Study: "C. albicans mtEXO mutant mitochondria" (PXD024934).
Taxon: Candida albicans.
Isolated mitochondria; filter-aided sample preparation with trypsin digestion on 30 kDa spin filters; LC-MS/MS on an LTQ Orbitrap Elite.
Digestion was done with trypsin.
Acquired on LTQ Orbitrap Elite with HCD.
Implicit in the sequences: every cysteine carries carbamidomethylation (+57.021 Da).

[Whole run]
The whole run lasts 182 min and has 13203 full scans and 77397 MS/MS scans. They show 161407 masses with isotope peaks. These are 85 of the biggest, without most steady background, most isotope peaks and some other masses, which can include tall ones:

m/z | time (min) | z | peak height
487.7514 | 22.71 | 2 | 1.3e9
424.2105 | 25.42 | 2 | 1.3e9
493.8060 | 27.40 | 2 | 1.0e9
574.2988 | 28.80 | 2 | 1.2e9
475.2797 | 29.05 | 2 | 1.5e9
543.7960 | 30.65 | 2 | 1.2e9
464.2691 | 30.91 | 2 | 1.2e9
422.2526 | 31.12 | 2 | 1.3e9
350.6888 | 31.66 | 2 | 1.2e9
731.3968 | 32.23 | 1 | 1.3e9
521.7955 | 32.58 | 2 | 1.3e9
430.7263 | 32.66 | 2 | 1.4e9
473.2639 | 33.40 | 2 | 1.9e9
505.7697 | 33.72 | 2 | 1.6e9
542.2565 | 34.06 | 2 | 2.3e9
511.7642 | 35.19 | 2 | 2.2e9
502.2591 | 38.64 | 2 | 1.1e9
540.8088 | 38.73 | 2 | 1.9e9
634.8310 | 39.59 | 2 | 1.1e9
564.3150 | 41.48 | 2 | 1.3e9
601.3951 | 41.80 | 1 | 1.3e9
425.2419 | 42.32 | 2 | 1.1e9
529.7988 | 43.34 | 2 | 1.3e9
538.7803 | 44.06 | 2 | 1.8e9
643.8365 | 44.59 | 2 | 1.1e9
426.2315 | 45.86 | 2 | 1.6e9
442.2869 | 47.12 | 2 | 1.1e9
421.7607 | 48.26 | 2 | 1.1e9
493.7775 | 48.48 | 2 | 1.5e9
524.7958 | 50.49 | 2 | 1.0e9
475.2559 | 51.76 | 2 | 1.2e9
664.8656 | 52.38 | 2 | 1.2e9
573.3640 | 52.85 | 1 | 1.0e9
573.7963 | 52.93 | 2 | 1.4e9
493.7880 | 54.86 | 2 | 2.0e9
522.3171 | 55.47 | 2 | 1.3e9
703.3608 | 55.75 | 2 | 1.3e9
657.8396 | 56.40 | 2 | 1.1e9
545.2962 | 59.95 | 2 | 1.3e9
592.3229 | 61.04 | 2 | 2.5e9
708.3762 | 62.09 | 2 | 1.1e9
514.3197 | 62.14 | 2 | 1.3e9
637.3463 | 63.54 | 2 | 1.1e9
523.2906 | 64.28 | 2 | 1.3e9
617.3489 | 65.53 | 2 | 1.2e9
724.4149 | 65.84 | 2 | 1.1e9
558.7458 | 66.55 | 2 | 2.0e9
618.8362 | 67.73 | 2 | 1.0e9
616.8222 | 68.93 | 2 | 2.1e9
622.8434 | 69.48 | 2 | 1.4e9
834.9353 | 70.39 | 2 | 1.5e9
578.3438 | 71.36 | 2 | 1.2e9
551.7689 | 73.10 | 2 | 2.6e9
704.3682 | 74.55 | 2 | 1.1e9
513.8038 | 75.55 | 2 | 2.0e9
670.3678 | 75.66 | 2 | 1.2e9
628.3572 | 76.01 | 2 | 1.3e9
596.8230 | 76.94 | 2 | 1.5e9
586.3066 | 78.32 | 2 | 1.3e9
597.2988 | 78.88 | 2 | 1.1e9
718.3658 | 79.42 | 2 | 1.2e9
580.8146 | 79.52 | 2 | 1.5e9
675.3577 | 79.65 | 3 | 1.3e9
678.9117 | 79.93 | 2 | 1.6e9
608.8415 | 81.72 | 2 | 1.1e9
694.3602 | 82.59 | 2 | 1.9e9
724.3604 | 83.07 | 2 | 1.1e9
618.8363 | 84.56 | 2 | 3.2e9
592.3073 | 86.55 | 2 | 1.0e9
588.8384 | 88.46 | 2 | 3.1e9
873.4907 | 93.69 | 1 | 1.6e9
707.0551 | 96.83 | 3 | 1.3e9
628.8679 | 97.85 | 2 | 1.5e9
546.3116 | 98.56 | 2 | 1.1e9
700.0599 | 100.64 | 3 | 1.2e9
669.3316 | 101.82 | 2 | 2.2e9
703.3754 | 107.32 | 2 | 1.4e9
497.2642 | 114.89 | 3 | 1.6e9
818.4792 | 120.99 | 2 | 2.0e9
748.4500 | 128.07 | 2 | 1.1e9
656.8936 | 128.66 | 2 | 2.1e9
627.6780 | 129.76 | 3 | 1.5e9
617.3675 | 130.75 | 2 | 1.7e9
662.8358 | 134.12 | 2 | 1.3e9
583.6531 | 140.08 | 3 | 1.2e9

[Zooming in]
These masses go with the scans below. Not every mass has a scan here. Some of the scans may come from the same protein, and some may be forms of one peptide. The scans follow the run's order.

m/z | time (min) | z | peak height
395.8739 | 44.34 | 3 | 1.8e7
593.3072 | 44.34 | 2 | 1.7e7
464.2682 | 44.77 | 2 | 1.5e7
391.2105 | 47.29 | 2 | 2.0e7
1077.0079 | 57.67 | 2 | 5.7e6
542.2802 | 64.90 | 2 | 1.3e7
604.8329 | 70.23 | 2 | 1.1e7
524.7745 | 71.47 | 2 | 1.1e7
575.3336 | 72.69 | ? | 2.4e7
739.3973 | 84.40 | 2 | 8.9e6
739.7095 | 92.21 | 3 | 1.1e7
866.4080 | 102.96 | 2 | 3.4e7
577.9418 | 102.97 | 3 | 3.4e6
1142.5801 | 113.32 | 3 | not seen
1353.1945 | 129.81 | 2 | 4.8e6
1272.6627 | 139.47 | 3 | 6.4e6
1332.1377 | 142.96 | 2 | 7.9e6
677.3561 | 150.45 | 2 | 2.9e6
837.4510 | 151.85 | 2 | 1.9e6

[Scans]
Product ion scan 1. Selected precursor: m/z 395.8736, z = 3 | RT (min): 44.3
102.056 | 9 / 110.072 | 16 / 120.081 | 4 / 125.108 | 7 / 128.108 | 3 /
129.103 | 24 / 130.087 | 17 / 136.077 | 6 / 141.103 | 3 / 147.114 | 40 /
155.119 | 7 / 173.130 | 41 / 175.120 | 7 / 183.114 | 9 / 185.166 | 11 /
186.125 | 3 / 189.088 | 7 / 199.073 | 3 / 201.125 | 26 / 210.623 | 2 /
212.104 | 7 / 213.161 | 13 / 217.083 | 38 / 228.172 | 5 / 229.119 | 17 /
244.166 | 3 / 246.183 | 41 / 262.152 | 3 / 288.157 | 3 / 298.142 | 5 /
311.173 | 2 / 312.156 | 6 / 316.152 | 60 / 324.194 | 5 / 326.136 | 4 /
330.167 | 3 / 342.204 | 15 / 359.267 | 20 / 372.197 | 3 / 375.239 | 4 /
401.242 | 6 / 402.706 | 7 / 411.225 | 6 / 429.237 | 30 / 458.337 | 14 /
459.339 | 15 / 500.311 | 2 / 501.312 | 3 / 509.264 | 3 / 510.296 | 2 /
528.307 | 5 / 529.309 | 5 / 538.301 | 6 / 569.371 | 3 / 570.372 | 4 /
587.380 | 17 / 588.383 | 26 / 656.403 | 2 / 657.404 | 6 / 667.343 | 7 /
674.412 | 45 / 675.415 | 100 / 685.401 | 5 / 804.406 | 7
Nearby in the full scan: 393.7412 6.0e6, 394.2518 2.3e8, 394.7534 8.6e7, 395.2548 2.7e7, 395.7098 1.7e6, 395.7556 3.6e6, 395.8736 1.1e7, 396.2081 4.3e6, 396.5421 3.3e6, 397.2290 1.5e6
Proposed peptide: APNVHEYLSR (prob. 0.90)
Source protein: Proteasome subunit beta (PRE4, A0A1D8PNC8)
Explained peaks:
102.056 | 9 [imm. E] / 110.072 | 16 [imm. H] / 120.081 | 4 [?] / 125.108 | 7 [?] / 128.108 | 3 [?] /
129.103 | 24 [?] / 130.087 | 17 [?] / 136.077 | 6 [imm. Y] / 141.103 | 3 [a2] / 147.114 | 40 [?] /
155.119 | 7 [?] / 173.130 | 41 [?] / 175.120 | 7 [y1] / 183.114 | 9 [?] / 185.166 | 11 [?] /
186.125 | 3 [?] / 189.088 | 7 [?] / 199.073 | 3 [?] / 201.125 | 26 [?] / 210.623 | 2 [?] /
212.104 | 7 [?] / 213.161 | 13 [?] / 217.083 | 38 [?] / 228.172 | 5 [?] / 229.119 | 17 [?] /
244.166 | 3 [?] / 246.183 | 41 [?] / 262.152 | 3 [y2] / 288.157 | 3 [?] / 298.142 | 5 [?] /
311.173 | 2 [?] / 312.156 | 6 [?] / 316.152 | 60 [?] / 324.194 | 5 [?] / 326.136 | 4 [?] /
330.167 | 3 [?] / 342.204 | 15 [?] / 359.267 | 20 [?] / 372.197 | 3 [y9³⁺] / 375.239 | 4 [y3] /
401.242 | 6 [?] / 402.706 | 7 [y6²⁺] / 411.225 | 6 [?] / 429.237 | 30 [?] / 458.337 | 14 [?] /
459.339 | 15 [?] / 500.311 | 2 [?] / 501.312 | 3 [?] / 509.264 | 3 [y8²⁺] / 510.296 | 2 [?] /
528.307 | 5 [?] / 529.309 | 5 [?] / 538.301 | 6 [y4] / 569.371 | 3 [?] / 570.372 | 4 [?] /
587.380 | 17 [?] / 588.383 | 26 [?] / 656.403 | 2 [?] / 657.404 | 6 [?] / 667.343 | 7 [y5] /
674.412 | 45 [?] / 675.415 | 100 [?] / 685.401 | 5 [?] / 804.406 | 7 [y6]

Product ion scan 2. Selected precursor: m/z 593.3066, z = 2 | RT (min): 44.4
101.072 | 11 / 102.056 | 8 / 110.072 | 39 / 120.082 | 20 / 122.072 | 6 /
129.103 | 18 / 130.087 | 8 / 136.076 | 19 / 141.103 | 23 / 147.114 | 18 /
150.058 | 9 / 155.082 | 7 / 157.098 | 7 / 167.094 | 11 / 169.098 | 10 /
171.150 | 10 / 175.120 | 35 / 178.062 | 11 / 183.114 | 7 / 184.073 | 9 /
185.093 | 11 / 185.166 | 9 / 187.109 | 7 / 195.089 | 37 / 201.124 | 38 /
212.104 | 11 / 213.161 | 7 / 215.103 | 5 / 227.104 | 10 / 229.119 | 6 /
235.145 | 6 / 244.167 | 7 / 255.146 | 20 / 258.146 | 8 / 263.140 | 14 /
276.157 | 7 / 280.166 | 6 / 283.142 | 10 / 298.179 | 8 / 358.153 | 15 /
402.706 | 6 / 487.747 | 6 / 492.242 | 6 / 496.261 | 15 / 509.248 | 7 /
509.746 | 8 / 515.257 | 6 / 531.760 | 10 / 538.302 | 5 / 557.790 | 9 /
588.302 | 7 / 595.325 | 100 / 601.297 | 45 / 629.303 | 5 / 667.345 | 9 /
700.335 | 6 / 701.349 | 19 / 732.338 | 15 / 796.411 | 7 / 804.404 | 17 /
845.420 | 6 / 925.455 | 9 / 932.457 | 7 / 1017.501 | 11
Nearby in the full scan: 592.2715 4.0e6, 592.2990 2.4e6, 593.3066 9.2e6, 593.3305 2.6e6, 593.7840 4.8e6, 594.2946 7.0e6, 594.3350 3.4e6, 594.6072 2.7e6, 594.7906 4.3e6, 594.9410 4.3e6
Same neutral mass as scan 1, at another charge and at about the same time. The peaks in common include that scan's y1, y4, y5, y6 and y6²⁺.
Proposed peptide: APNVHEYLSR (prob. 0.99)
Source protein: Proteasome subunit beta (PRE4, A0A1D8PNC8)
Explained peaks:
101.072 | 11 [?] / 102.056 | 8 [imm. E] / 110.072 | 39 [imm. H] / 120.082 | 20 [?] / 122.072 | 6 [?] /
129.103 | 18 [?] / 130.087 | 8 [?] / 136.076 | 19 [imm. Y] / 141.103 | 23 [a2] / 147.114 | 18 [?] /
150.058 | 9 [?] / 155.082 | 7 [?] / 157.098 | 7 [?] / 167.094 | 11 [?] / 169.098 | 10 [b2] /
171.150 | 10 [?] / 175.120 | 35 [y1] / 178.062 | 11 [?] / 183.114 | 7 [?] / 184.073 | 9 [?] /
185.093 | 11 [?] / 185.166 | 9 [?] / 187.109 | 7 [?] / 195.089 | 37 [?] / 201.124 | 38 [?] /
212.104 | 11 [?] / 213.161 | 7 [?] / 215.103 | 5 [?] / 227.104 | 10 [?] / 229.119 | 6 [?] /
235.145 | 6 [?] / 244.167 | 7 [?] / 255.146 | 20 [a3] / 258.146 | 8 [?] / 263.140 | 14 [?] /
276.157 | 7 [?] / 280.166 | 6 [?] / 283.142 | 10 [b3] / 298.179 | 8 [?] / 358.153 | 15 [?] /
402.706 | 6 [y6²⁺] / 487.747 | 6 [?] / 492.242 | 6 [?] / 496.261 | 15 [?] / 509.248 | 7 [?] /
509.746 | 8 [?] / 515.257 | 6 [?] / 531.760 | 10 [?] / 538.302 | 5 [y4] / 557.790 | 9 [y9²⁺] /
588.302 | 7 [?] / 595.325 | 100 [?] / 601.297 | 45 [?] / 629.303 | 5 [?] / 667.345 | 9 [y5] /
700.335 | 6 [?] / 701.349 | 19 [?] / 732.338 | 15 [?] / 796.411 | 7 [?] / 804.404 | 17 [y6] /
845.420 | 6 [?] / 925.455 | 9 [?] / 932.457 | 7 [?] / 1017.501 | 11 [?]
Likely interfering peptide: TGPSLMPGGNEK, charge 2, m/z 594.29; its peaks: y1 147.114, y2 276.157, y6 601.297, y7 732.338, y8 845.420, y9 932.457

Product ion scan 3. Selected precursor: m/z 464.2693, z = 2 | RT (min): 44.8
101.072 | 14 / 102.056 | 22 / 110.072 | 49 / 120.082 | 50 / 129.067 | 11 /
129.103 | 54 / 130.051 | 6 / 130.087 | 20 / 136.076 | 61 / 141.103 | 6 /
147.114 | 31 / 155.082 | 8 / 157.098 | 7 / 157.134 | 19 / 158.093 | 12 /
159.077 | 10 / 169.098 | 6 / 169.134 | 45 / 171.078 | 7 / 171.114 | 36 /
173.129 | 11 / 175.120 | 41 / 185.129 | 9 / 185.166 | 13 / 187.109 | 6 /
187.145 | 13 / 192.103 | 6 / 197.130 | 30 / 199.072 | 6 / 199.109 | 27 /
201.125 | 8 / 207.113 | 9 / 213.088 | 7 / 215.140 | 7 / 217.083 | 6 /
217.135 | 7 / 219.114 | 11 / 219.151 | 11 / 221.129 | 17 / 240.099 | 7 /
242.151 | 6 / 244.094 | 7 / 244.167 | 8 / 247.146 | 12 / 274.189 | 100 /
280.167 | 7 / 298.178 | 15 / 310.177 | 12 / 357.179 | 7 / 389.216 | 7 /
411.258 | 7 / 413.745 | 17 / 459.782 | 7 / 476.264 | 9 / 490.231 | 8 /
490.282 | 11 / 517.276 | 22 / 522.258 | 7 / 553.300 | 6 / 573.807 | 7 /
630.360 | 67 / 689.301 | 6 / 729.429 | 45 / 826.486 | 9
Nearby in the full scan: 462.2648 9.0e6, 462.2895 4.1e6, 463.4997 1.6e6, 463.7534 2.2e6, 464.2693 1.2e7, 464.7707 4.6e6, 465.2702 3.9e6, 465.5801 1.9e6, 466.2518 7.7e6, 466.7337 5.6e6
Proposed peptide: TPVLQDVR (prob. 0.99)
Source protein: Ribosome assembly factor mrt4 (MRT4, Q5AC00)
Explained peaks:
101.072 | 14 [imm. Q] / 102.056 | 22 [?] / 110.072 | 49 [?] / 120.082 | 50 [?] / 129.067 | 11 [?] /
129.103 | 54 [?] / 130.051 | 6 [?] / 130.087 | 20 [?] / 136.076 | 61 [?] / 141.103 | 6 [?] /
147.114 | 31 [?] / 155.082 | 8 [?] / 157.098 | 7 [?] / 157.134 | 19 [?] / 158.093 | 12 [y1-NH3] /
159.077 | 10 [?] / 169.098 | 6 [?] / 169.134 | 45 [?] / 171.078 | 7 [?] / 171.114 | 36 [a2] /
173.129 | 11 [?] / 175.120 | 41 [y1] / 185.129 | 9 [?] / 185.166 | 13 [?] / 187.109 | 6 [?] /
187.145 | 13 [?] / 192.103 | 6 [?] / 197.130 | 30 [?] / 199.072 | 6 [?] / 199.109 | 27 [b2] /
201.125 | 8 [?] / 207.113 | 9 [?] / 213.088 | 7 [?] / 215.140 | 7 [?] / 217.083 | 6 [?] /
217.135 | 7 [?] / 219.114 | 11 [?] / 219.151 | 11 [?] / 221.129 | 17 [?] / 240.099 | 7 [?] /
242.151 | 6 [?] / 244.094 | 7 [?] / 244.167 | 8 [?] / 247.146 | 12 [?] / 274.189 | 100 [y2] /
280.167 | 7 [b3-H2O] / 298.178 | 15 [b3] / 310.177 | 12 [?] / 357.179 | 7 [internal LQD] / 389.216 | 7 [y3] /
411.258 | 7 [b4] / 413.745 | 17 [y7²⁺] / 459.782 | 7 [?] / 476.264 | 9 [?] / 490.231 | 8 [?] /
490.282 | 11 [?] / 517.276 | 22 [y4] / 522.258 | 7 [?] / 553.300 | 6 [internal PVLQD] / 573.807 | 7 [?] /
630.360 | 67 [y5] / 689.301 | 6 [?] / 729.429 | 45 [y6] / 826.486 | 9 [y7]

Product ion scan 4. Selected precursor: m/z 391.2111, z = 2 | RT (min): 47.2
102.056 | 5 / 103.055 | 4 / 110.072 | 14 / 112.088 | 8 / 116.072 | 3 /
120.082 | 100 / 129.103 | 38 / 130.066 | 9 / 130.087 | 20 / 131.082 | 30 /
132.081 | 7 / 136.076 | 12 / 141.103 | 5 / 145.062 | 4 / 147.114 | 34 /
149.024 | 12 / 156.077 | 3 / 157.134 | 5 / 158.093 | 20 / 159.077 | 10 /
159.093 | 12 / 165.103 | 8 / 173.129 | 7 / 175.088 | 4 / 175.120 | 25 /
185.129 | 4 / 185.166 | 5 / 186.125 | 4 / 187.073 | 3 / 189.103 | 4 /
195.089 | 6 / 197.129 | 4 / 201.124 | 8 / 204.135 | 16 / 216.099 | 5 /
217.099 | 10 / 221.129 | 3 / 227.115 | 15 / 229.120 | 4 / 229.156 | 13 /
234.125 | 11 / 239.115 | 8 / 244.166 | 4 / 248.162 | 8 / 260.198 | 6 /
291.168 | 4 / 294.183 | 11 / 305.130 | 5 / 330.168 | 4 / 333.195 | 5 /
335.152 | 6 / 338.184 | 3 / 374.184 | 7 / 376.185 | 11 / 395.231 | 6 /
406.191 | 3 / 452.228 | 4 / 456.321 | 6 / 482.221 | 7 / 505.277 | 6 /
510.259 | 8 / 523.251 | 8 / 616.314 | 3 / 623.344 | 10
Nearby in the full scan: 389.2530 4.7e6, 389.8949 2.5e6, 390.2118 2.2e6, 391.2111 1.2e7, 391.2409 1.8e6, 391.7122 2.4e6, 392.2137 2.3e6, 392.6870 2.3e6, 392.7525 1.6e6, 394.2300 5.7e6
Proposed peptide: SALDTFK (prob. 0.99)
Source protein: Ribosome assembly factor mrt4 (MRT4, Q5AC00)
Explained peaks:
102.056 | 5 [?] / 103.055 | 4 [?] / 110.072 | 14 [?] / 112.088 | 8 [?] / 116.072 | 3 [?] /
120.082 | 100 [imm. F] / 129.103 | 38 [y1-H2O] / 130.066 | 9 [?] / 130.087 | 20 [y1-NH3] / 131.082 | 30 [a2] /
132.081 | 7 [?] / 136.076 | 12 [?] / 141.103 | 5 [?] / 145.062 | 4 [?] / 147.114 | 34 [y1] /
149.024 | 12 [?] / 156.077 | 3 [?] / 157.134 | 5 [?] / 158.093 | 20 [?] / 159.077 | 10 [b2] /
159.093 | 12 [?] / 165.103 | 8 [?] / 173.129 | 7 [?] / 175.088 | 4 [?] / 175.120 | 25 [?] /
185.129 | 4 [?] / 185.166 | 5 [?] / 186.125 | 4 [?] / 187.073 | 3 [?] / 189.103 | 4 [?] /
195.089 | 6 [?] / 197.129 | 4 [?] / 201.124 | 8 [?] / 204.135 | 16 [?] / 216.099 | 5 [?] /
217.099 | 10 [?] / 221.129 | 3 [?] / 227.115 | 15 [?] / 229.120 | 4 [?] / 229.156 | 13 [?] /
234.125 | 11 [?] / 239.115 | 8 [?] / 244.166 | 4 [a3] / 248.162 | 8 [?] / 260.198 | 6 [?] /
291.168 | 4 [?] / 294.183 | 11 [y2] / 305.130 | 5 [?] / 330.168 | 4 [internal LDT] / 333.195 | 5 [?] /
335.152 | 6 [?] / 338.184 | 3 [?] / 374.184 | 7 [?] / 376.185 | 11 [?] / 395.231 | 6 [y3] /
406.191 | 3 [?] / 452.228 | 4 [?] / 456.321 | 6 [?] / 482.221 | 7 [?] / 505.277 | 6 [?] /
510.259 | 8 [y4] / 523.251 | 8 [?] / 616.314 | 3 [?] / 623.344 | 10 [y5]

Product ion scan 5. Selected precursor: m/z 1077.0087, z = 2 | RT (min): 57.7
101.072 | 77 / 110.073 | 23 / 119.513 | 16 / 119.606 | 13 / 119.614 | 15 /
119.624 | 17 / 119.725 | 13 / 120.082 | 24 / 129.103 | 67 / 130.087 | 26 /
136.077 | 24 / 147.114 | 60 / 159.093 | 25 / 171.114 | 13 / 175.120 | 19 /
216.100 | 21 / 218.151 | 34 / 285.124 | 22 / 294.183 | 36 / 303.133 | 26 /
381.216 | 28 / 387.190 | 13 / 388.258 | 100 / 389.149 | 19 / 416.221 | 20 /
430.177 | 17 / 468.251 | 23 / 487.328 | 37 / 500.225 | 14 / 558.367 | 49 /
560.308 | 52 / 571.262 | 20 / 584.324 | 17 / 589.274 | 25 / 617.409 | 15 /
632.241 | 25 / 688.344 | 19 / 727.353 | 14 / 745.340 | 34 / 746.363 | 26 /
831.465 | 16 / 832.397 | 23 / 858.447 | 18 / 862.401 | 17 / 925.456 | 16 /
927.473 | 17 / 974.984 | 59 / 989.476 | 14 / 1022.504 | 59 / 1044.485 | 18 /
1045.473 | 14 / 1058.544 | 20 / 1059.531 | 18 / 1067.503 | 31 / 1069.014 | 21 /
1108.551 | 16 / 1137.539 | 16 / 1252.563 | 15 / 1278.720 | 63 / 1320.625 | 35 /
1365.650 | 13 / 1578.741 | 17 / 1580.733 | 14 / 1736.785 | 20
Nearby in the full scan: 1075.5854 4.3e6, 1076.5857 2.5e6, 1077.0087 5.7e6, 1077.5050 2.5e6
Proposed peptide: SSQLGTSQYRPDNSYSSFK with an M+1 precursor (prob. 0.99)
Source protein: Ketopantoate reductase C-terminal domain-containing protein (CAALFM_C111770CA, A0A1D8PF76)
Explained peaks:
101.072 | 77 [imm. Q] / 110.073 | 23 [?] / 119.513 | 16 [?] / 119.606 | 13 [?] / 119.614 | 15 [?] /
119.624 | 17 [?] / 119.725 | 13 [?] / 120.082 | 24 [imm. F] / 129.103 | 67 [y1-H2O] / 130.087 | 26 [y1-NH3] /
136.077 | 24 [imm. Y] / 147.114 | 60 [y1] / 159.093 | 25 [?] / 171.114 | 13 [?] / 175.120 | 19 [?] /
216.100 | 21 [?] / 218.151 | 34 [?] / 285.124 | 22 [b3-H2O] / 294.183 | 36 [y2] / 303.133 | 26 [b3] /
381.216 | 28 [y3] / 387.190 | 13 [?] / 388.258 | 100 [?] / 389.149 | 19 [?] / 416.221 | 20 [b4] /
430.177 | 17 [?] / 468.251 | 23 [y4] / 487.328 | 37 [?] / 500.225 | 14 [?] / 558.367 | 49 [?] /
560.308 | 52 [?] / 571.262 | 20 [?] / 584.324 | 17 [?] / 589.274 | 25 [?] / 617.409 | 15 [?] /
632.241 | 25 [?] / 688.344 | 19 [?] / 727.353 | 14 [?] / 745.340 | 34 [?] / 746.363 | 26 [y12²⁺] /
831.465 | 16 [?] / 832.397 | 23 [y7] / 858.447 | 18 [?] / 862.401 | 17 [?] / 925.456 | 16 [y16²⁺] /
927.473 | 17 [?] / 974.984 | 59 [?] / 989.476 | 14 [y17²⁺] / 1022.504 | 59 [?] / 1044.485 | 18 [y9] /
1045.473 | 14 [?] / 1058.544 | 20 [?] / 1059.531 | 18 [?] / 1067.503 | 31 [precursor-H2O²⁺] / 1069.014 | 21 [?] /
1108.551 | 16 [b10] / 1137.539 | 16 [?] / 1252.563 | 15 [?] / 1278.720 | 63 [?] / 1320.625 | 35 [b12] /
1365.650 | 13 [?] / 1578.741 | 17 [y13] / 1580.733 | 14 [?] / 1736.785 | 20 [y15]

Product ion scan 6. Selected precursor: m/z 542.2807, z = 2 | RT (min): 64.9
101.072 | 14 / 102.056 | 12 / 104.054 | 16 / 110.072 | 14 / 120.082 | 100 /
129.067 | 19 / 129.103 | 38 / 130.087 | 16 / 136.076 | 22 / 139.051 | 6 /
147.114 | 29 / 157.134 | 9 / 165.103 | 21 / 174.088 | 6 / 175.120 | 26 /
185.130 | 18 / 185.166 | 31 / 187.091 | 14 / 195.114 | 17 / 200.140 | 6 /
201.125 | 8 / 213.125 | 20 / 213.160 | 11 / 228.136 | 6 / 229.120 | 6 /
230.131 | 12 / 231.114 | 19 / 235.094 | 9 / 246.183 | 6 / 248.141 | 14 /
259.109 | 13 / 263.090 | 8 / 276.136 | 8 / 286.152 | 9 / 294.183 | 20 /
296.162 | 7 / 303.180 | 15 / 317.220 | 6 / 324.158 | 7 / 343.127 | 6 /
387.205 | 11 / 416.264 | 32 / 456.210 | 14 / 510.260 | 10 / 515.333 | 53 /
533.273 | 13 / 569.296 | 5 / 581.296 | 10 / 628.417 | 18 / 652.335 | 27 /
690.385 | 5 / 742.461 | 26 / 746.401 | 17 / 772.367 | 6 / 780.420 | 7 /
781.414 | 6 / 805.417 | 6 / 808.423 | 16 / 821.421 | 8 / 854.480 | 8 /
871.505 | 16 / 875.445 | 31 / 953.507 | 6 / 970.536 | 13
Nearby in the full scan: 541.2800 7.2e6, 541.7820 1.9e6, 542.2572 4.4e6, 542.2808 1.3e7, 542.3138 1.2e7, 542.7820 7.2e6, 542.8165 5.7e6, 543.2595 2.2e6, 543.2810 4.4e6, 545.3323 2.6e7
Proposed peptide: QFGVAASEFK (prob. 0.99)
Source protein: Ribosome assembly factor mrt4 (MRT4, Q5AC00)
Explained peaks:
101.072 | 14 [a1] / 102.056 | 12 [imm. E] / 104.054 | 16 [?] / 110.072 | 14 [?] / 120.082 | 100 [imm. F] /
129.067 | 19 [?] / 129.103 | 38 [y1-H2O] / 130.087 | 16 [y1-NH3] / 136.076 | 22 [?] / 139.051 | 6 [?] /
147.114 | 29 [y1] / 157.134 | 9 [?] / 165.103 | 21 [?] / 174.088 | 6 [?] / 175.120 | 26 [?] /
185.130 | 18 [?] / 185.166 | 31 [?] / 187.091 | 14 [?] / 195.114 | 17 [?] / 200.140 | 6 [?] /
201.125 | 8 [?] / 213.125 | 20 [?] / 213.160 | 11 [?] / 228.136 | 6 [internal GVA] / 229.120 | 6 [?] /
230.131 | 12 [?] / 231.114 | 19 [?] / 235.094 | 9 [?] / 246.183 | 6 [?] / 248.141 | 14 [a2] /
259.109 | 13 [b2-NH3] / 263.090 | 8 [?] / 276.136 | 8 [b2] / 286.152 | 9 [?] / 294.183 | 20 [y2] /
296.162 | 7 [?] / 303.180 | 15 [?] / 317.220 | 6 [?] / 324.158 | 7 [?] / 343.127 | 6 [?] /
387.205 | 11 [?] / 416.264 | 32 [?] / 456.210 | 14 [?] / 510.260 | 10 [y4] / 515.333 | 53 [?] /
533.273 | 13 [precursor-H2O²⁺] / 569.296 | 5 [?] / 581.296 | 10 [y5] / 628.417 | 18 [?] / 652.335 | 27 [y6] /
690.385 | 5 [?] / 742.461 | 26 [?] / 746.401 | 17 [?] / 772.367 | 6 [b8-H2O] / 780.420 | 7 [?] /
781.414 | 6 [?] / 805.417 | 6 [?] / 808.423 | 16 [y8] / 821.421 | 8 [?] / 854.480 | 8 [?] /
871.505 | 16 [?] / 875.445 | 31 [?] / 953.507 | 6 [?] / 970.536 | 13 [?]

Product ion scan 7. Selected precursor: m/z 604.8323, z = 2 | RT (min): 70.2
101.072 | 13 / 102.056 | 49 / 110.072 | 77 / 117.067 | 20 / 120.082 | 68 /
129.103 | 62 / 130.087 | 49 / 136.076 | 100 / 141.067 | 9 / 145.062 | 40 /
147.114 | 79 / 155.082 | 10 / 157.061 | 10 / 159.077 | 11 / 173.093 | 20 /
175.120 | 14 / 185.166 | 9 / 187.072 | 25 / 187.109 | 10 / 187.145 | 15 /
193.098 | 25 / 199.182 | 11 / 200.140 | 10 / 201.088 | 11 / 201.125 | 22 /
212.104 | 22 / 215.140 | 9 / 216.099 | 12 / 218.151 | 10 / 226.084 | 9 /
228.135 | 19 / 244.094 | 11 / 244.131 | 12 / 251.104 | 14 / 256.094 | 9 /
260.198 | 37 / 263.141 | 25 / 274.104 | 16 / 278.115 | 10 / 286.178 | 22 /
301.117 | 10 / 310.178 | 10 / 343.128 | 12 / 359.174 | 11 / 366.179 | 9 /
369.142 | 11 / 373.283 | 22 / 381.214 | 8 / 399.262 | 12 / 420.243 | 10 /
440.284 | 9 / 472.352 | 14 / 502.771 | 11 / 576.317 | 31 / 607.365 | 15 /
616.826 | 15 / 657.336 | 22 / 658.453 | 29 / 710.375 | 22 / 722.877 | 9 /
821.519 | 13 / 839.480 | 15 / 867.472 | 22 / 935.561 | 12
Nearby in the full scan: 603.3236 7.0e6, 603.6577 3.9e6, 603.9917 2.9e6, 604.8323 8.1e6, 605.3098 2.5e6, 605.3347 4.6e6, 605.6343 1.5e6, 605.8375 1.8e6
Proposed peptide: SGENYSVVIIK (prob. 0.99)
Source protein: Proteasome subunit beta (PRE4, A0A1D8PNC8)
Explained peaks:
101.072 | 13 [?] / 102.056 | 49 [imm. E] / 110.072 | 77 [?] / 117.067 | 20 [a2] / 120.082 | 68 [?] /
129.103 | 62 [y1-H2O] / 130.087 | 49 [y1-NH3] / 136.076 | 100 [imm. Y] / 141.067 | 9 [?] / 145.062 | 40 [b2] /
147.114 | 79 [y1] / 155.082 | 10 [?] / 157.061 | 10 [?] / 159.077 | 11 [?] / 173.093 | 20 [?] /
175.120 | 14 [?] / 185.166 | 9 [?] / 187.072 | 25 [?] / 187.109 | 10 [?] / 187.145 | 15 [?] /
193.098 | 25 [?] / 199.182 | 11 [?] / 200.140 | 10 [?] / 201.088 | 11 [?] / 201.125 | 22 [?] /
212.104 | 22 [?] / 215.140 | 9 [?] / 216.099 | 12 [?] / 218.151 | 10 [?] / 226.084 | 9 [?] /
228.135 | 19 [?] / 244.094 | 11 [?] / 244.131 | 12 [?] / 251.104 | 14 [?] / 256.094 | 9 [b3-H2O] /
260.198 | 37 [y2] / 263.141 | 25 [?] / 274.104 | 16 [b3] / 278.115 | 10 [?] / 286.178 | 22 [internal SVV] /
301.117 | 10 [internal GEN] / 310.178 | 10 [?] / 343.128 | 12 [?] / 359.174 | 11 [?] / 366.179 | 9 [?] /
369.142 | 11 [?] / 373.283 | 22 [y3] / 381.214 | 8 [?] / 399.262 | 12 [internal SVVI] / 420.243 | 10 [?] /
440.284 | 9 [?] / 472.352 | 14 [y4] / 502.771 | 11 [?] / 576.317 | 31 [?] / 607.365 | 15 [?] /
616.826 | 15 [?] / 657.336 | 22 [?] / 658.453 | 29 [y6] / 710.375 | 22 [?] / 722.877 | 9 [?] /
821.519 | 13 [y7] / 839.480 | 15 [?] / 867.472 | 22 [?] / 935.561 | 12 [y8]

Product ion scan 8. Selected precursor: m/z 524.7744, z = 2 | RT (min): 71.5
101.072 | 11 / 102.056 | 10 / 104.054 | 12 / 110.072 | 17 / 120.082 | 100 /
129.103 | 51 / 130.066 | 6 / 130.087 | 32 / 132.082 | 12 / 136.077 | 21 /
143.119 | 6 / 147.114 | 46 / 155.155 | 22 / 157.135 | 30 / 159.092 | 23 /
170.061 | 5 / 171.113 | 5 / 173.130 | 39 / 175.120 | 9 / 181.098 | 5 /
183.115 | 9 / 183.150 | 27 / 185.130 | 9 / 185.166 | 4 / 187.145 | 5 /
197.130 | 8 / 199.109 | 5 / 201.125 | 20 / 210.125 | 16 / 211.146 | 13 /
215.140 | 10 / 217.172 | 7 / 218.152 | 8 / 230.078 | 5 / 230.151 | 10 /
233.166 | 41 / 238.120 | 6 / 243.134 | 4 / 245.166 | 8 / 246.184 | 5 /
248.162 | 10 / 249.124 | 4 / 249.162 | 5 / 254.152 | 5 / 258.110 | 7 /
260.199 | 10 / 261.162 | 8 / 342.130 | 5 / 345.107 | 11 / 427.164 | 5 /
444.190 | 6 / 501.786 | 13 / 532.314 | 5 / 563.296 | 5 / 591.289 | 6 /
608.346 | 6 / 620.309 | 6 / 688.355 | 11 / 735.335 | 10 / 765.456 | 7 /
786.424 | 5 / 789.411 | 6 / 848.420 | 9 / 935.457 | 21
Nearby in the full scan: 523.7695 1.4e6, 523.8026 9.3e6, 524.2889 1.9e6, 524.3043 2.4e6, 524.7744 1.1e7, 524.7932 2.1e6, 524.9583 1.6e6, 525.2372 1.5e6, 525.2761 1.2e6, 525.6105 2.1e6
Proposed peptide: ISLDNDMIK (prob. 0.99)
Source protein: Ketopantoate reductase C-terminal domain-containing protein (CAALFM_C111770CA, A0A1D8PF76)
Explained peaks:
101.072 | 11 [?] / 102.056 | 10 [?] / 104.054 | 12 [imm. M] / 110.072 | 17 [?] / 120.082 | 100 [?] /
129.103 | 51 [y1-H2O] / 130.066 | 6 [?] / 130.087 | 32 [y1-NH3] / 132.082 | 12 [?] / 136.077 | 21 [?] /
143.119 | 6 [?] / 147.114 | 46 [y1] / 155.155 | 22 [?] / 157.135 | 30 [?] / 159.092 | 23 [?] /
170.061 | 5 [?] / 171.113 | 5 [?] / 173.130 | 39 [a2] / 175.120 | 9 [?] / 181.098 | 5 [?] /
183.115 | 9 [b2-H2O] / 183.150 | 27 [?] / 185.130 | 9 [?] / 185.166 | 4 [?] / 187.145 | 5 [?] /
197.130 | 8 [?] / 199.109 | 5 [?] / 201.125 | 20 [b2] / 210.125 | 16 [?] / 211.146 | 13 [?] /
215.140 | 10 [?] / 217.172 | 7 [?] / 218.152 | 8 [?] / 230.078 | 5 [?] / 230.151 | 10 [?] /
233.166 | 41 [?] / 238.120 | 6 [?] / 243.134 | 4 [?] / 245.166 | 8 [?] / 246.184 | 5 [?] /
248.162 | 10 [?] / 249.124 | 4 [?] / 249.162 | 5 [?] / 254.152 | 5 [?] / 258.110 | 7 [?] /
260.199 | 10 [y2] / 261.162 | 8 [?] / 342.130 | 5 [?] / 345.107 | 11 [internal DND] / 427.164 | 5 [?] /
444.190 | 6 [?] / 501.786 | 13 [?] / 532.314 | 5 [?] / 563.296 | 5 [?] / 591.289 | 6 [?] /
608.346 | 6 [?] / 620.309 | 6 [y5] / 688.355 | 11 [?] / 735.335 | 10 [y6] / 765.456 | 7 [?] /
786.424 | 5 [?] / 789.411 | 6 [?] / 848.420 | 9 [y7] / 935.457 | 21 [y8]

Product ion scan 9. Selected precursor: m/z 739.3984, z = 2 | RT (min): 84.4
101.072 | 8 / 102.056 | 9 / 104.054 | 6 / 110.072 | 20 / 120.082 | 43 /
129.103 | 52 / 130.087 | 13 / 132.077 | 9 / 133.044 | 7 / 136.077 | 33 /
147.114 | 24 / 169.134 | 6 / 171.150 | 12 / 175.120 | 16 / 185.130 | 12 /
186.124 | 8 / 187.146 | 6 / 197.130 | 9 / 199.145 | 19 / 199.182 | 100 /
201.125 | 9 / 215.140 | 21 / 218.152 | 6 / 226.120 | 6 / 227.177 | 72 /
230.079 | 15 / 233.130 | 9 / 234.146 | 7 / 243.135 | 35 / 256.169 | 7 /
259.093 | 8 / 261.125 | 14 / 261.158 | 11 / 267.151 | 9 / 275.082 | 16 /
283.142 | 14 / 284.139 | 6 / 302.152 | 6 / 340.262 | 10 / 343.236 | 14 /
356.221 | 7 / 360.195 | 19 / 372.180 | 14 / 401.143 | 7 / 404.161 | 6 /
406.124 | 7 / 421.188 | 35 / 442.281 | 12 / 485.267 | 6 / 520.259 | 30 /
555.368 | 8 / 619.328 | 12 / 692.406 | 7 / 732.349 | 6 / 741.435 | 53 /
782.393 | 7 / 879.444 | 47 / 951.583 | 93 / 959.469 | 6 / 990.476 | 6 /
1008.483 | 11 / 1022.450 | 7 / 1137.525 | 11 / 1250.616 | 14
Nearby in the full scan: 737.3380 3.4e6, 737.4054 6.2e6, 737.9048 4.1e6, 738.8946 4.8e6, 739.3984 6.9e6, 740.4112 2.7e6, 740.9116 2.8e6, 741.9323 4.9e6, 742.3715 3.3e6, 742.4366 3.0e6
Proposed peptide: IILEEPYVVCNK with an M+1 precursor (prob. 0.99)
Source protein: Ribosome assembly factor mrt4 (MRT4, Q5AC00)
Explained peaks:
101.072 | 8 [?] / 102.056 | 9 [imm. E] / 104.054 | 6 [?] / 110.072 | 20 [?] / 120.082 | 43 [?] /
129.103 | 52 [y1-H2O] / 130.087 | 13 [y1-NH3] / 132.077 | 9 [?] / 133.044 | 7 [imm. C(cam)] / 136.077 | 33 [imm. Y] /
147.114 | 24 [y1] / 169.134 | 6 [?] / 171.150 | 12 [?] / 175.120 | 16 [?] / 185.130 | 12 [?] /
186.124 | 8 [?] / 187.146 | 6 [?] / 197.130 | 9 [?] / 199.145 | 19 [?] / 199.182 | 100 [a2] /
201.125 | 9 [?] / 215.140 | 21 [?] / 218.152 | 6 [?] / 226.120 | 6 [?] / 227.177 | 72 [b2] /
230.079 | 15 [?] / 233.130 | 9 [?] / 234.146 | 7 [?] / 243.135 | 35 [?] / 256.169 | 7 [?] /
259.093 | 8 [?] / 261.125 | 14 [?] / 261.158 | 11 [y2] / 267.151 | 9 [?] / 275.082 | 16 [?] /
283.142 | 14 [?] / 284.139 | 6 [?] / 302.152 | 6 [?] / 340.262 | 10 [b3] / 343.236 | 14 [?] /
356.221 | 7 [internal ILE] / 360.195 | 19 [internal PYV] / 372.180 | 14 [internal LEE] / 401.143 | 7 [?] / 404.161 | 6 [y3-NH3] /
406.124 | 7 [?] / 421.188 | 35 [y3] / 442.281 | 12 [?] / 485.267 | 6 [internal ILEE] / 520.259 | 30 [y4] /
555.368 | 8 [?] / 619.328 | 12 [y5] / 692.406 | 7 [?] / 732.349 | 6 [?] / 741.435 | 53 [?] /
782.393 | 7 [y6] / 879.444 | 47 [y7] / 951.583 | 93 [?] / 959.469 | 6 [?] / 990.476 | 6 [y8-H2O] /
1008.483 | 11 [y8] / 1022.450 | 7 [?] / 1137.525 | 11 [y9] / 1250.616 | 14 [y10]

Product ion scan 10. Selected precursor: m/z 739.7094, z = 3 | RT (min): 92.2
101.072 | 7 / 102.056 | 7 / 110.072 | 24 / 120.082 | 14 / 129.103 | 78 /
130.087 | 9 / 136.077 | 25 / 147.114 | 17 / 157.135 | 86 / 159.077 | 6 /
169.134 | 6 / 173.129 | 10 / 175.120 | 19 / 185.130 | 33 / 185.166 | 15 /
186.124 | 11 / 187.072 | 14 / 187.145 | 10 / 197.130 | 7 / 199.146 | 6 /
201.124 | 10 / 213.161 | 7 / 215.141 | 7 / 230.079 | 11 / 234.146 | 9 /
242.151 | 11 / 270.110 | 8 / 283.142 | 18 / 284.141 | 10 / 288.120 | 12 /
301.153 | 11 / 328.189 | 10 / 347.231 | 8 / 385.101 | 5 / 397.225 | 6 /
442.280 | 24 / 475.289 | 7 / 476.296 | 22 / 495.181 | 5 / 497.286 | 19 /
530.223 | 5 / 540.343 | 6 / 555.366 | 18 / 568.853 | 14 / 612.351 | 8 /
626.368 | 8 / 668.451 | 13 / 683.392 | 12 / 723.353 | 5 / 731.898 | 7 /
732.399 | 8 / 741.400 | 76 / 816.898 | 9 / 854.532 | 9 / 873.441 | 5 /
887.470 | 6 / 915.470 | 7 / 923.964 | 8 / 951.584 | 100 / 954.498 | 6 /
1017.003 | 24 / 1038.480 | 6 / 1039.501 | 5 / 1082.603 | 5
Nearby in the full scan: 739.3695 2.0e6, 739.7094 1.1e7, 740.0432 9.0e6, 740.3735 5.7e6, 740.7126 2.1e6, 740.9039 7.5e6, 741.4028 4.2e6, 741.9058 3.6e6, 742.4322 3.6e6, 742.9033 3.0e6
Proposed peptide: ALGETIEEEYKDNLHQLSK (prob. 0.99)
Source protein: Ribosome assembly factor mrt4 (MRT4, Q5AC00)
Explained peaks:
101.072 | 7 [imm. Q] / 102.056 | 7 [imm. E] / 110.072 | 24 [imm. H] / 120.082 | 14 [?] / 129.103 | 78 [y1-H2O] /
130.087 | 9 [y1-NH3] / 136.077 | 25 [imm. Y] / 147.114 | 17 [y1] / 157.135 | 86 [a2] / 159.077 | 6 [?] /
169.134 | 6 [?] / 173.129 | 10 [?] / 175.120 | 19 [?] / 185.130 | 33 [b2] / 185.166 | 15 [?] /
186.124 | 11 [?] / 187.072 | 14 [?] / 187.145 | 10 [?] / 197.130 | 7 [?] / 199.146 | 6 [?] /
201.124 | 10 [?] / 213.161 | 7 [?] / 215.141 | 7 [?] / 230.079 | 11 [?] / 234.146 | 9 [y2] /
242.151 | 11 [b3] / 270.110 | 8 [internal GET-H2O] / 283.142 | 18 [?] / 284.141 | 10 [?] / 288.120 | 12 [internal GET] /
301.153 | 11 [?] / 328.189 | 10 [?] / 347.231 | 8 [y3] / 385.101 | 5 [?] / 397.225 | 6 [?] /
442.280 | 24 [?] / 475.289 | 7 [y4] / 476.296 | 22 [?] / 495.181 | 5 [?] / 497.286 | 19 [?] /
530.223 | 5 [?] / 540.343 | 6 [?] / 555.366 | 18 [?] / 568.853 | 14 [?] / 612.351 | 8 [y5] /
626.368 | 8 [?] / 668.451 | 13 [?] / 683.392 | 12 [?] / 723.353 | 5 [?] / 731.898 | 7 [?] /
732.399 | 8 [?] / 741.400 | 76 [?] / 816.898 | 9 [y13²⁺] / 854.532 | 9 [?] / 873.441 | 5 [y14²⁺] /
887.470 | 6 [?] / 915.470 | 7 [?] / 923.964 | 8 [y15²⁺] / 951.584 | 100 [?] / 954.498 | 6 [y8] /
1017.003 | 24 [y17²⁺] / 1038.480 | 6 [?] / 1039.501 | 5 [?] / 1082.603 | 5 [y9]

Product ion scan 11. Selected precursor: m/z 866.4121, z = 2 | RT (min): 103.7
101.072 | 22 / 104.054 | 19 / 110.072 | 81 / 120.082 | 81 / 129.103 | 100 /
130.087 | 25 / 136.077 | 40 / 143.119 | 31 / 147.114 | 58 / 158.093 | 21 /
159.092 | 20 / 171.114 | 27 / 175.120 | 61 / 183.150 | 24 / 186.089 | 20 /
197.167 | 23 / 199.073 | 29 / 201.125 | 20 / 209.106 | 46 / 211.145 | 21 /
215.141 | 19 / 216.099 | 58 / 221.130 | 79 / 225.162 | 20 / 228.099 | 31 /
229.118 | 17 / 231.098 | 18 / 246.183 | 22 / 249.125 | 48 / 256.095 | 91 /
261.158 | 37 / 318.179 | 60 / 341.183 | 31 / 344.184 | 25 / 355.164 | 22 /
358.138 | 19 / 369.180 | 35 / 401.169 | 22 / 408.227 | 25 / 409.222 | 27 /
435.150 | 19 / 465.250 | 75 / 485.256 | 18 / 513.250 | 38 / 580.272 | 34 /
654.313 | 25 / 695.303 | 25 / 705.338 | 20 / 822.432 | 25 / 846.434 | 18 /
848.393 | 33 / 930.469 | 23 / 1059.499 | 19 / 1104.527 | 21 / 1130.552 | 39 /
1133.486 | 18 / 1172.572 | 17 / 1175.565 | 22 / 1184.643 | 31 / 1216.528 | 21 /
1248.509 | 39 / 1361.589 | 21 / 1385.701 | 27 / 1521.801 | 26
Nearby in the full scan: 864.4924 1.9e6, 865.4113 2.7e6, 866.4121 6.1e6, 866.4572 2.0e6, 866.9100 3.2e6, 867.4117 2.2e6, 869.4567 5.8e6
Proposed peptide: SQMPLAGNIDGLDMGGR (prob. 0.90)
Source protein: Ketopantoate reductase C-terminal domain-containing protein (CAALFM_C111770CA, A0A1D8PF76)
Explained peaks:
101.072 | 22 [imm. Q] / 104.054 | 19 [imm. M] / 110.072 | 81 [?] / 120.082 | 81 [?] / 129.103 | 100 [?] /
130.087 | 25 [?] / 136.077 | 40 [?] / 143.119 | 31 [?] / 147.114 | 58 [?] / 158.093 | 21 [y1-NH3] /
159.092 | 20 [?] / 171.114 | 27 [?] / 175.120 | 61 [y1] / 183.150 | 24 [?] / 186.089 | 20 [?] /
197.167 | 23 [?] / 199.073 | 29 [b2-NH3] / 201.125 | 20 [?] / 209.106 | 46 [?] / 211.145 | 21 [?] /
215.141 | 19 [?] / 216.099 | 58 [b2] / 221.130 | 79 [?] / 225.162 | 20 [?] / 228.099 | 31 [?] /
229.118 | 17 [?] / 231.098 | 18 [?] / 246.183 | 22 [?] / 249.125 | 48 [?] / 256.095 | 91 [?] /
261.158 | 37 [?] / 318.179 | 60 [?] / 341.183 | 31 [?] / 344.184 | 25 [?] / 355.164 | 22 [?] /
358.138 | 19 [?] / 369.180 | 35 [?] / 401.169 | 22 [?] / 408.227 | 25 [?] / 409.222 | 27 [?] /
435.150 | 19 [?] / 465.250 | 75 [?] / 485.256 | 18 [?] / 513.250 | 38 [?] / 580.272 | 34 [?] /
654.313 | 25 [?] / 695.303 | 25 [?] / 705.338 | 20 [y7] / 822.432 | 25 [?] / 846.434 | 18 [?] /
848.393 | 33 [?] / 930.469 | 23 [?] / 1059.499 | 19 [?] / 1104.527 | 21 [y11] / 1130.552 | 39 [?] /
1133.486 | 18 [?] / 1172.572 | 17 [?] / 1175.565 | 22 [y12] / 1184.643 | 31 [?] / 1216.528 | 21 [?] /
1248.509 | 39 [?] / 1361.589 | 21 [?] / 1385.701 | 27 [y14] / 1521.801 | 26 [?]

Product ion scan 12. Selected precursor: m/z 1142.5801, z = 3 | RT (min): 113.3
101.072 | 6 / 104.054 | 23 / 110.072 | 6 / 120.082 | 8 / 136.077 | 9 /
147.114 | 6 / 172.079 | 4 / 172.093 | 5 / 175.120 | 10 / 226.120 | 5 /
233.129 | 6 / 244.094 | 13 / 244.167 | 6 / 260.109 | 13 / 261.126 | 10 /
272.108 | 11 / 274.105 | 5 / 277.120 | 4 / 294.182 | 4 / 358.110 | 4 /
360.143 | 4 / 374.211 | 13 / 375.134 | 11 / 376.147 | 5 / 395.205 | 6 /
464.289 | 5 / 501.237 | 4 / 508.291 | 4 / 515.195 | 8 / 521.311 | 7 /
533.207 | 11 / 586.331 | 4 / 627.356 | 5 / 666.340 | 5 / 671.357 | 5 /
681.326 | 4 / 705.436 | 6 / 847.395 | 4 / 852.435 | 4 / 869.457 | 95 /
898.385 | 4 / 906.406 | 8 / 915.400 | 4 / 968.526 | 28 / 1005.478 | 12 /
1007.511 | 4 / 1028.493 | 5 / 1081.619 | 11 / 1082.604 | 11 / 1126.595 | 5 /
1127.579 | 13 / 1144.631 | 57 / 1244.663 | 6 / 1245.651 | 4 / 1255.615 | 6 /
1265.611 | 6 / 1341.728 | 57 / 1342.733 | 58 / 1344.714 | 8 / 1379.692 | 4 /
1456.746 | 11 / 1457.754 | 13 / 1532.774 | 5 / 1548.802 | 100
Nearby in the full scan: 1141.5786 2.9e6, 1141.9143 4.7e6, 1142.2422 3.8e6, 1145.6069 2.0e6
Proposed peptide: no reliable match

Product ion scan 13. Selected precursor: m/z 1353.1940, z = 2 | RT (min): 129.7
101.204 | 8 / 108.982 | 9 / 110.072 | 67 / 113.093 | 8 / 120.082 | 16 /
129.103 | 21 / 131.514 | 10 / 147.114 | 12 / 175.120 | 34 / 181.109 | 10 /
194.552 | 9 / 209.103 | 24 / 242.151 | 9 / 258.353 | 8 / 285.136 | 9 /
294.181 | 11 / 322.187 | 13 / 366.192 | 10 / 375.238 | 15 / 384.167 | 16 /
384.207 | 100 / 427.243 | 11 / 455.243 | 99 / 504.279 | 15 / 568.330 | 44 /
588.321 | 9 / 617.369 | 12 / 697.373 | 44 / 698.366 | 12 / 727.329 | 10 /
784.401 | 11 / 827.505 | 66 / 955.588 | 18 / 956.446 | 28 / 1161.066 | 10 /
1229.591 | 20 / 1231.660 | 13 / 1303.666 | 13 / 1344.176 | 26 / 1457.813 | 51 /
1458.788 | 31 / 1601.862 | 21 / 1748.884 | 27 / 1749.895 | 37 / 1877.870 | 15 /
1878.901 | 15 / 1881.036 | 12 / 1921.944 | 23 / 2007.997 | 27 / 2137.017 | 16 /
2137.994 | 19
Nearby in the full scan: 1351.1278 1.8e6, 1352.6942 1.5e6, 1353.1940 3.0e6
Proposed peptide: VFHAIESGDFGSPEEFKPLIESIR with an M+1 precursor (prob. 0.90)
Source protein: Alpha-1,4 glucan phosphorylase (GPH1, A0A1D8PQQ3)
Explained peaks:
101.204 | 8 [?] / 108.982 | 9 [?] / 110.072 | 67 [imm. H] / 113.093 | 8 [?] / 120.082 | 16 [imm. F] /
129.103 | 21 [?] / 131.514 | 10 [?] / 147.114 | 12 [?] / 175.120 | 34 [y1] / 181.109 | 10 [internal HA-CO] /
194.552 | 9 [?] / 209.103 | 24 [internal HA] / 242.151 | 9 [?] / 258.353 | 8 [?] / 285.136 | 9 [internal FH] /
294.181 | 11 [?] / 322.187 | 13 [internal HAI] / 366.192 | 10 [b3-H2O] / 375.238 | 15 [y3] / 384.167 | 16 [?] /
384.207 | 100 [b3] / 427.243 | 11 [?] / 455.243 | 99 [b4] / 504.279 | 15 [y4] / 568.330 | 44 [b5] /
588.321 | 9 [?] / 617.369 | 12 [y5] / 697.373 | 44 [b6] / 698.366 | 12 [?] / 727.329 | 10 [?] /
784.401 | 11 [b7] / 827.505 | 66 [y7] / 955.588 | 18 [y8] / 956.446 | 28 [b9] / 1161.066 | 10 [?] /
1229.591 | 20 [?] / 1231.660 | 13 [?] / 1303.666 | 13 [?] / 1344.176 | 26 [precursor-NH3²⁺] / 1457.813 | 51 [y12] /
1458.788 | 31 [?] / 1601.862 | 21 [y14] / 1748.884 | 27 [?] / 1749.895 | 37 [?] / 1877.870 | 15 [b17] /
1878.901 | 15 [?] / 1881.036 | 12 [?] / 1921.944 | 23 [?] / 2007.997 | 27 [y18] / 2137.017 | 16 [y19] /
2137.994 | 19 [?]

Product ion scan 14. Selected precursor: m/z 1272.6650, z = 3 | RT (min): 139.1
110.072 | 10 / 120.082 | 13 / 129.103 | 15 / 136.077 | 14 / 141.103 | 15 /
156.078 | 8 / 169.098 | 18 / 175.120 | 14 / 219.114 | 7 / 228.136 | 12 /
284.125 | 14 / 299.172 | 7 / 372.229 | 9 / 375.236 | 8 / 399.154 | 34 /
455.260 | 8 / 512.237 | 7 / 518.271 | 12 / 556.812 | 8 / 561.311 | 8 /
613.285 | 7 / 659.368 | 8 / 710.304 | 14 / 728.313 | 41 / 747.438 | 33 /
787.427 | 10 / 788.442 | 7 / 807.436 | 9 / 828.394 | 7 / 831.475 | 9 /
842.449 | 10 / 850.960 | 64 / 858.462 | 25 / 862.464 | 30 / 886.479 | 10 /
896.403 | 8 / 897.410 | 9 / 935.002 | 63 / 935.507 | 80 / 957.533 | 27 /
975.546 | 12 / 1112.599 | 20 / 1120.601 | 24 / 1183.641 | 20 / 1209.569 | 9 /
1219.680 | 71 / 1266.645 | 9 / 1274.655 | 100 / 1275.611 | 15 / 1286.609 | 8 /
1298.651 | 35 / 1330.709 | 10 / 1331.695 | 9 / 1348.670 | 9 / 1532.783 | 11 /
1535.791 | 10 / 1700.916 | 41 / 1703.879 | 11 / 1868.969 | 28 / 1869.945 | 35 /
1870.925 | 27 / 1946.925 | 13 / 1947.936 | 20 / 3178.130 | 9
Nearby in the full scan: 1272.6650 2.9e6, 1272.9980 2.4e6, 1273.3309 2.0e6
Proposed peptide: unknown

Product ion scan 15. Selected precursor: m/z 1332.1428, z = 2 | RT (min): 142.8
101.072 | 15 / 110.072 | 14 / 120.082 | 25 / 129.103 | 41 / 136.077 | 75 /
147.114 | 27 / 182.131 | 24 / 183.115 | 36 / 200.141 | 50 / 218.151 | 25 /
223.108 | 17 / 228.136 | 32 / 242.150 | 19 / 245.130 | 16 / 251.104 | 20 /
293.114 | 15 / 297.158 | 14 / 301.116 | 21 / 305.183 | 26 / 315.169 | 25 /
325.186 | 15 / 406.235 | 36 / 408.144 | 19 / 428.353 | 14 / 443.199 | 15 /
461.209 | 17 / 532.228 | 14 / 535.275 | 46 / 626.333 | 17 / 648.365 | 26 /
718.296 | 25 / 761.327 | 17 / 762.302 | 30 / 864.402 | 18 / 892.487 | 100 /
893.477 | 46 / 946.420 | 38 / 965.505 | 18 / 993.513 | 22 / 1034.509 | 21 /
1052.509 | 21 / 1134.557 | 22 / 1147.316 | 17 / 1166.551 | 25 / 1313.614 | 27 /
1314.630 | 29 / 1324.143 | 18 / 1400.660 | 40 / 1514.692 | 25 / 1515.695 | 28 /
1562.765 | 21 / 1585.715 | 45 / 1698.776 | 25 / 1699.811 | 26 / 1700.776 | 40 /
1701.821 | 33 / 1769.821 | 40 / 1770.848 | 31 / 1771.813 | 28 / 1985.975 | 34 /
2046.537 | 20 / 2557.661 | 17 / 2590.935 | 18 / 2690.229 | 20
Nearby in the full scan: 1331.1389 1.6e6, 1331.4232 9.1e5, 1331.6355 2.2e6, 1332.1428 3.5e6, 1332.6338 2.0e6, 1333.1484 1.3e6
Proposed peptide: no peptide assigned

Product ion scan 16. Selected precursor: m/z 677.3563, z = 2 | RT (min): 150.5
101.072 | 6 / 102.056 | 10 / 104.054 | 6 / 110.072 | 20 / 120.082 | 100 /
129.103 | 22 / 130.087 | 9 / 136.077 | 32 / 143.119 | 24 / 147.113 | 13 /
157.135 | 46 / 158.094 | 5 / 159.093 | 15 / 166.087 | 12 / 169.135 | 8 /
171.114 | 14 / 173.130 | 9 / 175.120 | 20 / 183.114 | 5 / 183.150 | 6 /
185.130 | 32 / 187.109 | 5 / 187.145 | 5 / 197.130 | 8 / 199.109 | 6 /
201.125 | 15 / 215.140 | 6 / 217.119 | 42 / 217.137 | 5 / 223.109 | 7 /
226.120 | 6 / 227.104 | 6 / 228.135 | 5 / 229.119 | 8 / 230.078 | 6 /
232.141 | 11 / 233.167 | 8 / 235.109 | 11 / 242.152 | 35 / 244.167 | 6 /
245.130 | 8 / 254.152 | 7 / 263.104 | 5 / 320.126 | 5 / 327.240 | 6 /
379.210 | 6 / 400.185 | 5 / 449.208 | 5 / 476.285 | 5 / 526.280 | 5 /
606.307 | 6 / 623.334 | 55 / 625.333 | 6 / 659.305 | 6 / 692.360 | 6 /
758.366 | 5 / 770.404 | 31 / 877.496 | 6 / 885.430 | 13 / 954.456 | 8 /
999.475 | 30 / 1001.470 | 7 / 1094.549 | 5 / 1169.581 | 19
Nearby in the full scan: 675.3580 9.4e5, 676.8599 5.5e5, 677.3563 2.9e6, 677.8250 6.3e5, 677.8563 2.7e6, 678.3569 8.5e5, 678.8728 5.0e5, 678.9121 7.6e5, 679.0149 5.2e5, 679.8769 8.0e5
Proposed peptide: ALGLNDFPFFGR (prob. 0.99)
Source protein: DNA polymerase delta catalytic subunit (POL3, P46588)
Explained peaks:
101.072 | 6 [?] / 102.056 | 10 [?] / 104.054 | 6 [?] / 110.072 | 20 [?] / 120.082 | 100 [imm. F] /
129.103 | 22 [?] / 130.087 | 9 [?] / 136.077 | 32 [?] / 143.119 | 24 [internal LG-CO] / 147.113 | 13 [?] /
157.135 | 46 [a2] / 158.094 | 5 [y1-NH3] / 159.093 | 15 [?] / 166.087 | 12 [?] / 169.135 | 8 [?] /
171.114 | 14 [internal LG] / 173.130 | 9 [?] / 175.120 | 20 [y1] / 183.114 | 5 [?] / 183.150 | 6 [?] /
185.130 | 32 [b2] / 187.109 | 5 [?] / 187.145 | 5 [?] / 197.130 | 8 [?] / 199.109 | 6 [?] /
201.125 | 15 [?] / 215.140 | 6 [?] / 217.119 | 42 [?] / 217.137 | 5 [internal FP-CO] / 223.109 | 7 [?] /
226.120 | 6 [?] / 227.104 | 6 [?] / 228.135 | 5 [internal LN] / 229.119 | 8 [?] / 230.078 | 6 [internal ND] /
232.141 | 11 [y2] / 233.167 | 8 [?] / 235.109 | 11 [internal DF-CO] / 242.152 | 35 [b3] / 244.167 | 6 [?] /
245.130 | 8 [internal FP] / 254.152 | 7 [?] / 263.104 | 5 [internal DF] / 320.126 | 5 [?] / 327.240 | 6 [?] /
379.210 | 6 [y3] / 400.185 | 5 [internal GLND] / 449.208 | 5 [?] / 476.285 | 5 [?] / 526.280 | 5 [y4] /
606.307 | 6 [y5-NH3] / 623.334 | 55 [y5] / 625.333 | 6 [?] / 659.305 | 6 [?] / 692.360 | 6 [?] /
758.366 | 5 [?] / 770.404 | 31 [y6] / 877.496 | 6 [?] / 885.430 | 13 [y7] / 954.456 | 8 [?] /
999.475 | 30 [y8] / 1001.470 | 7 [?] / 1094.549 | 5 [y9-H2O] / 1169.581 | 19 [y10]

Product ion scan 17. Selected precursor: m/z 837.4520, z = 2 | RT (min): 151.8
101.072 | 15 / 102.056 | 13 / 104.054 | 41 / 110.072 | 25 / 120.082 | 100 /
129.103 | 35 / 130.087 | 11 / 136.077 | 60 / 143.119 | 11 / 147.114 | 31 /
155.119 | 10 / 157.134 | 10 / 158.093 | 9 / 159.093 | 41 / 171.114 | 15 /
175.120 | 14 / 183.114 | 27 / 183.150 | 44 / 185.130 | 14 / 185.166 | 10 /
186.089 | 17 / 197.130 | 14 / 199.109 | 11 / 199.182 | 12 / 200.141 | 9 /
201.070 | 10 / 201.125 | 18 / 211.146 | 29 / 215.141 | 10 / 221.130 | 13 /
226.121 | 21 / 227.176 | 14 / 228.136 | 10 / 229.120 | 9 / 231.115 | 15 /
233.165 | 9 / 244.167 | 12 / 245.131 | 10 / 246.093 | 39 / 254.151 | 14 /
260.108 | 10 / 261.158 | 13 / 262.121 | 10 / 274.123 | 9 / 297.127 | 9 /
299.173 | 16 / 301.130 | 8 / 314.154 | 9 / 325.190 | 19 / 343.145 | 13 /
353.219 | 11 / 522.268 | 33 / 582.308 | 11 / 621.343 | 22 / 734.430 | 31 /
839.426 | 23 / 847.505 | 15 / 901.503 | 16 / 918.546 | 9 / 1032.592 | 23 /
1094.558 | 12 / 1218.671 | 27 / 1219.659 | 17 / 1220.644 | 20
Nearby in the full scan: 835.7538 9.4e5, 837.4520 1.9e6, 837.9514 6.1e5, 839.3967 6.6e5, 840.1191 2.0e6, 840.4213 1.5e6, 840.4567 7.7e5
Proposed peptide: MNPLWNAIIVGGFNK (prob. 0.99)
Source protein: Proteasome subunit beta (PRE4, A0A1D8PNC8)
Explained peaks:
101.072 | 15 [?] / 102.056 | 13 [?] / 104.054 | 41 [imm. M] / 110.072 | 25 [?] / 120.082 | 100 [imm. F] /
129.103 | 35 [y1-H2O] / 130.087 | 11 [y1-NH3] / 136.077 | 60 [?] / 143.119 | 11 [?] / 147.114 | 31 [y1] /
155.119 | 10 [?] / 157.134 | 10 [?] / 158.093 | 9 [?] / 159.093 | 41 [imm. W] / 171.114 | 15 [?] /
175.120 | 14 [?] / 183.114 | 27 [?] / 183.150 | 44 [?] / 185.130 | 14 [?] / 185.166 | 10 [?] /
186.089 | 17 [?] / 197.130 | 14 [?] / 199.109 | 11 [?] / 199.182 | 12 [?] / 200.141 | 9 [?] /
201.070 | 10 [?] / 201.125 | 18 [?] / 211.146 | 29 [?] / 215.141 | 10 [?] / 221.130 | 13 [?] /
226.121 | 21 [?] / 227.176 | 14 [?] / 228.136 | 10 [?] / 229.120 | 9 [?] / 231.115 | 15 [?] /
233.165 | 9 [?] / 244.167 | 12 [?] / 245.131 | 10 [?] / 246.093 | 39 [b2] / 254.151 | 14 [?] /
260.108 | 10 [?] / 261.158 | 13 [y2] / 262.121 | 10 [internal GGF] / 274.123 | 9 [?] / 297.127 | 9 [?] /
299.173 | 16 [internal NAI] / 301.130 | 8 [?] / 314.154 | 9 [?] / 325.190 | 19 [internal NPL] / 343.145 | 13 [b3] /
353.219 | 11 [?] / 522.268 | 33 [y5] / 582.308 | 11 [internal PLWNA] / 621.343 | 22 [y6] / 734.430 | 31 [y7] /
839.426 | 23 [?] / 847.505 | 15 [y8] / 901.503 | 16 [?] / 918.546 | 9 [y9] / 1032.592 | 23 [y10] /
1094.558 | 12 [?] / 1218.671 | 27 [y11] / 1219.659 | 17 [?] / 1220.644 | 20 [?]

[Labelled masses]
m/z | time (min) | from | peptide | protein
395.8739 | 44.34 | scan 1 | APNVHEYLSR | PRE4
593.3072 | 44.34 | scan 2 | APNVHEYLSR | PRE4
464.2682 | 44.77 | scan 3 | TPVLQDVR | MRT4
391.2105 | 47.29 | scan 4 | SALDTFK | MRT4
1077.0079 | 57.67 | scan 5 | SSQLGTSQYRPDNSYSSFK with an M+1 precursor | Ketopantoate reductase C-terminal domain-containing protein (A0A1D8PF76)
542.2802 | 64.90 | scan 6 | QFGVAASEFK | MRT4
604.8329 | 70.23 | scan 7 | SGENYSVVIIK | PRE4
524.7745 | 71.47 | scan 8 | ISLDNDMIK | Ketopantoate reductase C-terminal domain-containing protein (A0A1D8PF76)
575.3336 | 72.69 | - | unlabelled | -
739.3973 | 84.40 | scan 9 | IILEEPYVVCNK with an M+1 precursor | MRT4
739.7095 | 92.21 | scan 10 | ALGETIEEEYKDNLHQLSK | MRT4
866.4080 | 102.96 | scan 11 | SQMPLAGNIDGLDMGGR | Ketopantoate reductase C-terminal domain-containing protein (A0A1D8PF76)
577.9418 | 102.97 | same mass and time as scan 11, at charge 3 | SQMPLAGNIDGLDMGGR | Ketopantoate reductase C-terminal domain-containing protein (A0A1D8PF76)
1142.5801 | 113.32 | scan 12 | unlabelled | -
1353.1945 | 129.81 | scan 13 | VFHAIESGDFGSPEEFKPLIESIR with an M+1 precursor | GPH1
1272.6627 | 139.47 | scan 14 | unlabelled | -
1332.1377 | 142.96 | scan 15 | unlabelled | -
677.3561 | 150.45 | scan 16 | ALGLNDFPFFGR | POL3
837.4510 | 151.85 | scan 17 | MNPLWNAIIVGGFNK | PRE4

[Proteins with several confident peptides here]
- Scans 1, 2, 7 and 17: 3 peptides of Proteasome subunit beta (PRE4, A0A1D8PNC8). These scans cover residues 129-138, 147-161 and 231-241 of its 278 residues.
- Scans 3, 4, 6, 9 and 10: 5 peptides of Ribosome assembly factor mrt4 (MRT4, Q5AC00). These scans cover residues 32-38, 50-57, 76-94, 180-191 and 205-214 of its 230 residues.
- Scans 5, 8 and 11: 3 peptides of Ketopantoate reductase C-terminal domain-containing protein (CAALFM_C111770CA, A0A1D8PF76). These scans cover residues 46-64, 396-404 and 820-836 of its 974 residues.